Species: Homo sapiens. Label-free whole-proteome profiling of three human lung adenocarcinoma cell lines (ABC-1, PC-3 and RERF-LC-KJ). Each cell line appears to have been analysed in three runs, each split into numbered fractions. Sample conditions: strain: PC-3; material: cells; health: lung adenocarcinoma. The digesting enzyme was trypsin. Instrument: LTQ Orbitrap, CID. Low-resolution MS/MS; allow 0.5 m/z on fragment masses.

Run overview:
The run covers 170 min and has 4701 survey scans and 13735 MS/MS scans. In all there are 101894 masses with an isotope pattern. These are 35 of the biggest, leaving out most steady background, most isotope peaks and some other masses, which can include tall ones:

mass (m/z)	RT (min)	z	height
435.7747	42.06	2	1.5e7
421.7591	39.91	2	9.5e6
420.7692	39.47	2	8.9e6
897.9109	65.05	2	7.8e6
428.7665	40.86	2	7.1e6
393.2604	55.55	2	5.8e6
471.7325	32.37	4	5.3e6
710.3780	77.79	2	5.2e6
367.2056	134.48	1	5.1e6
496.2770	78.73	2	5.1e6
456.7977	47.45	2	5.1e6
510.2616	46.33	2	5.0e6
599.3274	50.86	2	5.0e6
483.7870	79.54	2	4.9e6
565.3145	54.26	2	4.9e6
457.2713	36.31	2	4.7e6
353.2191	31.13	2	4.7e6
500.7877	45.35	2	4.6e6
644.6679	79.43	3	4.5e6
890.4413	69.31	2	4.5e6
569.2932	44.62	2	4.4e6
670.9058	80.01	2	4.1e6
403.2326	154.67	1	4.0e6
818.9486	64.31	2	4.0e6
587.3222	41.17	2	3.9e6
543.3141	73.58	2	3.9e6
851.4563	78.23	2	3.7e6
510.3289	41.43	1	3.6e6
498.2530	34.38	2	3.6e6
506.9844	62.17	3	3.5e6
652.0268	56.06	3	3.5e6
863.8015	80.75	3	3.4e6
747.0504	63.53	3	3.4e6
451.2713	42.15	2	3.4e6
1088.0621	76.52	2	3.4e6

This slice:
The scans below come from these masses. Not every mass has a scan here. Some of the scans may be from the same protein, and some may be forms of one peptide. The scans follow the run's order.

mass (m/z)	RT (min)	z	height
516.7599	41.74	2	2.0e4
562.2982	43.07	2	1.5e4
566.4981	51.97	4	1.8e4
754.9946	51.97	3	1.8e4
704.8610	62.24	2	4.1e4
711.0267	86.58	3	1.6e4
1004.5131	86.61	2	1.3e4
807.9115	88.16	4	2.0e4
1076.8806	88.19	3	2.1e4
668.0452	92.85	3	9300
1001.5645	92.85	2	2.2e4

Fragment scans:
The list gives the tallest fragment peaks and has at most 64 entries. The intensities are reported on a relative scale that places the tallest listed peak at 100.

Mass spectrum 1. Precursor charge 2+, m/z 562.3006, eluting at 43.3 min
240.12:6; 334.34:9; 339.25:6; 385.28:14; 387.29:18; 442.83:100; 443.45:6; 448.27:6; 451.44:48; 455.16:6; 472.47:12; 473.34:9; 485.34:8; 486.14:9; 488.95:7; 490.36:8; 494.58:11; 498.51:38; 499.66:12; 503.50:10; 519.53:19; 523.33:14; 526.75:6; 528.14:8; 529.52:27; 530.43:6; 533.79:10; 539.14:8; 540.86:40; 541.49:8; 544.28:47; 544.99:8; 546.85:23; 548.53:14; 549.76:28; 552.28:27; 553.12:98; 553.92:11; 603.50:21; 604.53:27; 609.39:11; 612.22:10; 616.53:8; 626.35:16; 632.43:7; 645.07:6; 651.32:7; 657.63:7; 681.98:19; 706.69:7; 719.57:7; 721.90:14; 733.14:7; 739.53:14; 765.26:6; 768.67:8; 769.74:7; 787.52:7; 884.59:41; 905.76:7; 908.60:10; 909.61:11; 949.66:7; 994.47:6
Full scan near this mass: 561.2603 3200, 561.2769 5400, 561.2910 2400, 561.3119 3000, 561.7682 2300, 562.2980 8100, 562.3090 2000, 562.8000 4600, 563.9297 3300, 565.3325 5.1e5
Assignments: 385.28 [y3], 498.51 [y4], 787.52 [y6], 884.59 [y7], 442.83 [y7^2], 240.12 [b2], 626.35 [b5], 739.53 [b6], 949.66 [b8], 609.39 [b5-NH3], 553.12 [precursor-H2O^2], 499.66 [y4 13C]
Match: [-17.0265]-QKPC[+71.0371]DLPLR
Certainty: fairly confident
Protein: Insulin-like growth factor 2 mRNA-binding protein 3 (IGF2BP3, O00425)

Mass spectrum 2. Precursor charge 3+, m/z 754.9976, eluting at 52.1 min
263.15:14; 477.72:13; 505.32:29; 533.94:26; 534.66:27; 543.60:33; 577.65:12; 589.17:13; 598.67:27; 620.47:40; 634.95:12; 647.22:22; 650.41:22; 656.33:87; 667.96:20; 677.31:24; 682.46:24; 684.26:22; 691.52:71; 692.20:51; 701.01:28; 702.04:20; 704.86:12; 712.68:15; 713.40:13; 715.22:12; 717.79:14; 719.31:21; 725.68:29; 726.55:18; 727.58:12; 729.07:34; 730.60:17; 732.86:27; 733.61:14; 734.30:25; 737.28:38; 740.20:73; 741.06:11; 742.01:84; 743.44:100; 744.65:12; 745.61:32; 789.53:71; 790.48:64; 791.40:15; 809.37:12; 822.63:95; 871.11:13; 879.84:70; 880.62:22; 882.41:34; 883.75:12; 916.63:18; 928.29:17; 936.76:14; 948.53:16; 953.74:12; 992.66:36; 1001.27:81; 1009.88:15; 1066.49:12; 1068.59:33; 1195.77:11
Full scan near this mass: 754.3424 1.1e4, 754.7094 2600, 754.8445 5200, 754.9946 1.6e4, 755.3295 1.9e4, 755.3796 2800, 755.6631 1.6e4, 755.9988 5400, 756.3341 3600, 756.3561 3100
Assignments: 263.15 [y2], 505.32 [y4], 620.47 [y5], 1068.59 [y9], 534.66 [y9^2], 740.20 [y13^2], 1066.49 [b9], 533.94 [b9^2], 822.63 [b14^2], 879.84 [b15^2], 1001.27 [b17^2], 667.96 [b17^3], 916.63 [y16-H2O^2], 871.11 [b15-H2O^2], 682.46 [b12-H2O^2 or y12-H2O^2], 691.52 [y12^2 or b12^2], 882.41 [y7 or b7]
Match: FHEFHSPALEDADFDNKPM[+15.9949]
Certainty: confident
Protein: EH domain-containing protein 1 (EHD1, Q9H4M9) (or a close relative)

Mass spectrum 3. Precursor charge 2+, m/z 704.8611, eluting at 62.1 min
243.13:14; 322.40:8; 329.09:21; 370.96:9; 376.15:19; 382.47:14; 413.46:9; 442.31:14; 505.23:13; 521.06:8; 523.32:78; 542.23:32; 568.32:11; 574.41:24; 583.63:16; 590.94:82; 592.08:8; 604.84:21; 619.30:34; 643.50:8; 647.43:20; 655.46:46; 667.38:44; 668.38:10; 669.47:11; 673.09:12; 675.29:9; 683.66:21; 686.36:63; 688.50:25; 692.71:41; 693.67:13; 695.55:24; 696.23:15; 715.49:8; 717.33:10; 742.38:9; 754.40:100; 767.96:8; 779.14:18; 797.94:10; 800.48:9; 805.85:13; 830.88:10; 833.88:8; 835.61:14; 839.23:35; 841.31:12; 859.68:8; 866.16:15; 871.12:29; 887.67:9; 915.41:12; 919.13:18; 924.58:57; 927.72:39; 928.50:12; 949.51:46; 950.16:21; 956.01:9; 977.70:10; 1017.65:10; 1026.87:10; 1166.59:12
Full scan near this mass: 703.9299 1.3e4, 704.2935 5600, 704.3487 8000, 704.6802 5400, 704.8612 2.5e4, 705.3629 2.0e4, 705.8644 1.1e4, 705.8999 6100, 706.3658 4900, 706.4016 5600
Assignments: 568.32 [y4], 667.38 [y5], 754.40 [y6], 924.58 [y8], 1166.59 [y10], 243.13 [b2], 542.23 [b5], 655.46 [b6], 742.38 [b7], 668.38 [y5 13C]
Match: IELEGISVM[+15.9949]VM[+15.9949]R
Certainty: confident
Protein: Gigaxonin (GAN, Q9H2C0)

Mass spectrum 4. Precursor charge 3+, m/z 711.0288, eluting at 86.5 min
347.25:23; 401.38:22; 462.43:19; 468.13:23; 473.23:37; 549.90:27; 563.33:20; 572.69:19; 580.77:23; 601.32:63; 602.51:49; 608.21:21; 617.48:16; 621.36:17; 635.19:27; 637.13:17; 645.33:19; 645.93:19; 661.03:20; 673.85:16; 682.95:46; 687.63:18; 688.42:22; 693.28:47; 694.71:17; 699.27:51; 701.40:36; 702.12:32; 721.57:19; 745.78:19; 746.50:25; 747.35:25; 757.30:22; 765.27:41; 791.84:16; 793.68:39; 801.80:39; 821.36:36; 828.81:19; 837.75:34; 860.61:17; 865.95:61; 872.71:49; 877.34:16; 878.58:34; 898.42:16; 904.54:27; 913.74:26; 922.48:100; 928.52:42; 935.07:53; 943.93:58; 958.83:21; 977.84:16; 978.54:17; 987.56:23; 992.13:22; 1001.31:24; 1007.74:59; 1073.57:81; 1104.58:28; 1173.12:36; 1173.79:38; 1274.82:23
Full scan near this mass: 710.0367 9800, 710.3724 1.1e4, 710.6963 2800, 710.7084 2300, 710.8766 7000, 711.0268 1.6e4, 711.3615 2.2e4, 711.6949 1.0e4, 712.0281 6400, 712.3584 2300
Assignments: 401.38 [y3], 1104.58 [y10], 943.93 [y18^2], 473.23 [b4], 701.40 [b6], 928.52 [b9], 865.95 [b17^2], 922.48 [b18^2], 621.36 [b12-H2O^2], 687.63 [y13^2 or b13^2]
Match: MLLDPMGGIVMTNDGNAILR
Certainty: leaning
Protein: T-complex protein 1 subunit gamma (CCT3, P49368), if the peptide is right

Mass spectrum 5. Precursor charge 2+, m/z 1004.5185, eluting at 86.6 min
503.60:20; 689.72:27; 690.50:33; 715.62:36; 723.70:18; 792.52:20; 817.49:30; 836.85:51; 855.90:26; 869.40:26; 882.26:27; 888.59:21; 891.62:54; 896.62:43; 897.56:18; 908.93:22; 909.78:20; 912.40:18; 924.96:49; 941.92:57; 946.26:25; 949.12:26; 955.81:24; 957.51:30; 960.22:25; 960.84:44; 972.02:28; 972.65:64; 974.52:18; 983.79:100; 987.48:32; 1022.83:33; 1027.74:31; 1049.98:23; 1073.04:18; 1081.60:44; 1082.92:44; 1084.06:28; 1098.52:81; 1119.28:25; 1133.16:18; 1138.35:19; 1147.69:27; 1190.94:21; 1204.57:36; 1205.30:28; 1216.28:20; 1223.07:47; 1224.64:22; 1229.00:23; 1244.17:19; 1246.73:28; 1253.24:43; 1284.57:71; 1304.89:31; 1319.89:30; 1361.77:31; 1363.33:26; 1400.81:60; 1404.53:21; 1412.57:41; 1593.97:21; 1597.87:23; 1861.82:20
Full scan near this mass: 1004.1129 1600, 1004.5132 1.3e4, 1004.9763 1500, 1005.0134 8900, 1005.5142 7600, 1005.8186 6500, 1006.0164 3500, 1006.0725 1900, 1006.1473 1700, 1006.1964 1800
Assignments: 983.79 [y8], 1098.52 [y9], 1284.57 [y10], 1412.57 [y12], 855.90 [y15^2], 891.62 [y16^2], 1400.81 [b13], 1861.82 [b17], 1597.87 [y14 or b15-H2O]
Match: LLALGQGAWDM[+15.9949]IDSQVFK
Certainty: confident
Protein: Negative elongation factor B (NELFB, Q8WX92)

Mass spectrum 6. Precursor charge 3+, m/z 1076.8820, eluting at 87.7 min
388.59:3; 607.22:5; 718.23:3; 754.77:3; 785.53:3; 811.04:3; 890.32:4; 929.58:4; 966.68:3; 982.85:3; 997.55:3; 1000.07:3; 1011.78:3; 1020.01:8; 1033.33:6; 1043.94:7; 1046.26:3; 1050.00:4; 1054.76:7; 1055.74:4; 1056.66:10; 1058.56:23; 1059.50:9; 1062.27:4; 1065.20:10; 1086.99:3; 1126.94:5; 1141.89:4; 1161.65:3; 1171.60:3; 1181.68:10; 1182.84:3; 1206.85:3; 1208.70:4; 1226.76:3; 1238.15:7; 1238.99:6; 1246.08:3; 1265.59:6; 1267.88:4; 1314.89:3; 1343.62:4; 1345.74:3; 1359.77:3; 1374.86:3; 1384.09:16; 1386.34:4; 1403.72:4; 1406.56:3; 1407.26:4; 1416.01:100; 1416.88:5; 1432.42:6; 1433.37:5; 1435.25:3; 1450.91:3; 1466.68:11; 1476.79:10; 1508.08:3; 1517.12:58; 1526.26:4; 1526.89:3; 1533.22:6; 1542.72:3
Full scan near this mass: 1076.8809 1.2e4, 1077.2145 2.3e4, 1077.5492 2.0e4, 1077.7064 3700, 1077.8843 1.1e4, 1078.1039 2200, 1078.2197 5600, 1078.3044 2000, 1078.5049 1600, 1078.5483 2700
Assignments: 811.04 [y15^2], 1181.68 [y23^2], 1238.15 [y24^2], 1416.01 [y27^2], 1466.68 [y28^2], 1517.12 [y29^2], 1450.91 [b14], 1161.65 [b23^2], 607.22 [b6-H2O]
Match: PVTTPEEIAQVATISANGDKEIGNIISDAM[+15.9949]K
Certainty: fairly confident
Protein: 60 kDa heat shock protein, mitochondrial (HSPD1, P10809)

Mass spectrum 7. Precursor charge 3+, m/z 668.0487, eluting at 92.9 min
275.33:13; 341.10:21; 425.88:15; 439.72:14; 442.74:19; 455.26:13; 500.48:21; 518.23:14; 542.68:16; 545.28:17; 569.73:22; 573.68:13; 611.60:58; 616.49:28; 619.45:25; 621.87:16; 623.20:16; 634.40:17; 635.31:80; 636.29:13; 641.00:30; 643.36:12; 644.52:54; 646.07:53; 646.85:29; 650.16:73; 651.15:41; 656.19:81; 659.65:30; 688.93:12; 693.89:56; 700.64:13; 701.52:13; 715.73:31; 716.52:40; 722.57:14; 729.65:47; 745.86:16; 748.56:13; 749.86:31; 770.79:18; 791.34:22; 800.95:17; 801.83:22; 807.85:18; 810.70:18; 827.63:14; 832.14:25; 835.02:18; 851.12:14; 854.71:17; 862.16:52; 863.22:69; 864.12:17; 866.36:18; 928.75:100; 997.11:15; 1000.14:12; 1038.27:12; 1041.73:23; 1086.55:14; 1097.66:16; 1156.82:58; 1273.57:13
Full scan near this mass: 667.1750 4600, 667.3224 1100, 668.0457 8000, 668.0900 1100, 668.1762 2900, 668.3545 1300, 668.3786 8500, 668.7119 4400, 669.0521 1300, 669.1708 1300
Assignments: 715.73 [y7], 716.52 [y15^2], 693.89 [b14^2], 729.65 [b15^2], 928.75 [b19^2], 810.70 [y8-H2O], 863.22 [b18-H2O^2], 644.52 [b13^2 or y13^2]
Match: IGC[+71.0371]LLSGGLDSSLVAATLLK
Certainty: fairly confident
Protein: Asparagine synthetase [glutamine-hydrolyzing] (ASNS, P08243)

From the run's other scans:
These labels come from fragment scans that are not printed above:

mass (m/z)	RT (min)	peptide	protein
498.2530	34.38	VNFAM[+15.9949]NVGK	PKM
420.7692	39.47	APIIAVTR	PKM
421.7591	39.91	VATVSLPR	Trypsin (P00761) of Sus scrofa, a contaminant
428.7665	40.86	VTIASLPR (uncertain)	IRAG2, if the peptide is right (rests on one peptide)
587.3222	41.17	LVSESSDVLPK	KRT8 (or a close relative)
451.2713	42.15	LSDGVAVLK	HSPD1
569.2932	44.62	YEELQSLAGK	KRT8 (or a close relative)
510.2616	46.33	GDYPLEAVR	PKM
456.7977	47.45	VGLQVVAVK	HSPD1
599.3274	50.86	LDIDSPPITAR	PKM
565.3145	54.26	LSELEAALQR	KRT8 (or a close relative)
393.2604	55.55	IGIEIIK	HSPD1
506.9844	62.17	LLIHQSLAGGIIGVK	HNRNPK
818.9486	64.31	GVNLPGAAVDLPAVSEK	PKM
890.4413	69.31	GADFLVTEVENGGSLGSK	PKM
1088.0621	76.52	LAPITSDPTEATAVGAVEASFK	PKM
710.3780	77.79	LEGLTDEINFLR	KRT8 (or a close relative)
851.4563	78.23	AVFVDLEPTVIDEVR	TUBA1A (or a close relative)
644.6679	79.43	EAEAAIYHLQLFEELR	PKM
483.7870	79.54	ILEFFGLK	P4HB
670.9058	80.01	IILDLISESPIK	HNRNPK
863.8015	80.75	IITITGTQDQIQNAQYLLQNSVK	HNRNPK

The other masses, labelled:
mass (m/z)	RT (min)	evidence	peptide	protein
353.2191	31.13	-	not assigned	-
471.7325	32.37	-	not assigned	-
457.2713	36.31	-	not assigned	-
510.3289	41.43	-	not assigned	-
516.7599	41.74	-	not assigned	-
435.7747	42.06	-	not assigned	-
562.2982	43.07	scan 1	[-17.0265]-QKPC[+71.0371]DLPLR	IGF2BP3
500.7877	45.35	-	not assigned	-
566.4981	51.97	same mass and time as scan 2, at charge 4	FHEFHSPALEDADFDNKPM[+15.9949]	EHD1 (or a close relative)
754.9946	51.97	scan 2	FHEFHSPALEDADFDNKPM[+15.9949]	EHD1 (or a close relative)
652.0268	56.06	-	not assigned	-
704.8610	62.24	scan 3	IELEGISVM[+15.9949]VM[+15.9949]R	GAN
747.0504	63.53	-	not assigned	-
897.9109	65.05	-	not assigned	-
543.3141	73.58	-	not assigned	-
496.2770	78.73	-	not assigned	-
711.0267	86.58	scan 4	MLLDPMGGIVMTNDGNAILR (uncertain)	CCT3, if the peptide is right
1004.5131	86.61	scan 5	LLALGQGAWDM[+15.9949]IDSQVFK	NELFB
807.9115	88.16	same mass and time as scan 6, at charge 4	PVTTPEEIAQVATISANGDKEIGNIISDAM[+15.9949]K	HSPD1
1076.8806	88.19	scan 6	PVTTPEEIAQVATISANGDKEIGNIISDAM[+15.9949]K	HSPD1
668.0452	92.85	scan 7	IGC[+71.0371]LLSGGLDSSLVAATLLK	ASNS
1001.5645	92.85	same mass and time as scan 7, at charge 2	IGC[+71.0371]LLSGGLDSSLVAATLLK	ASNS
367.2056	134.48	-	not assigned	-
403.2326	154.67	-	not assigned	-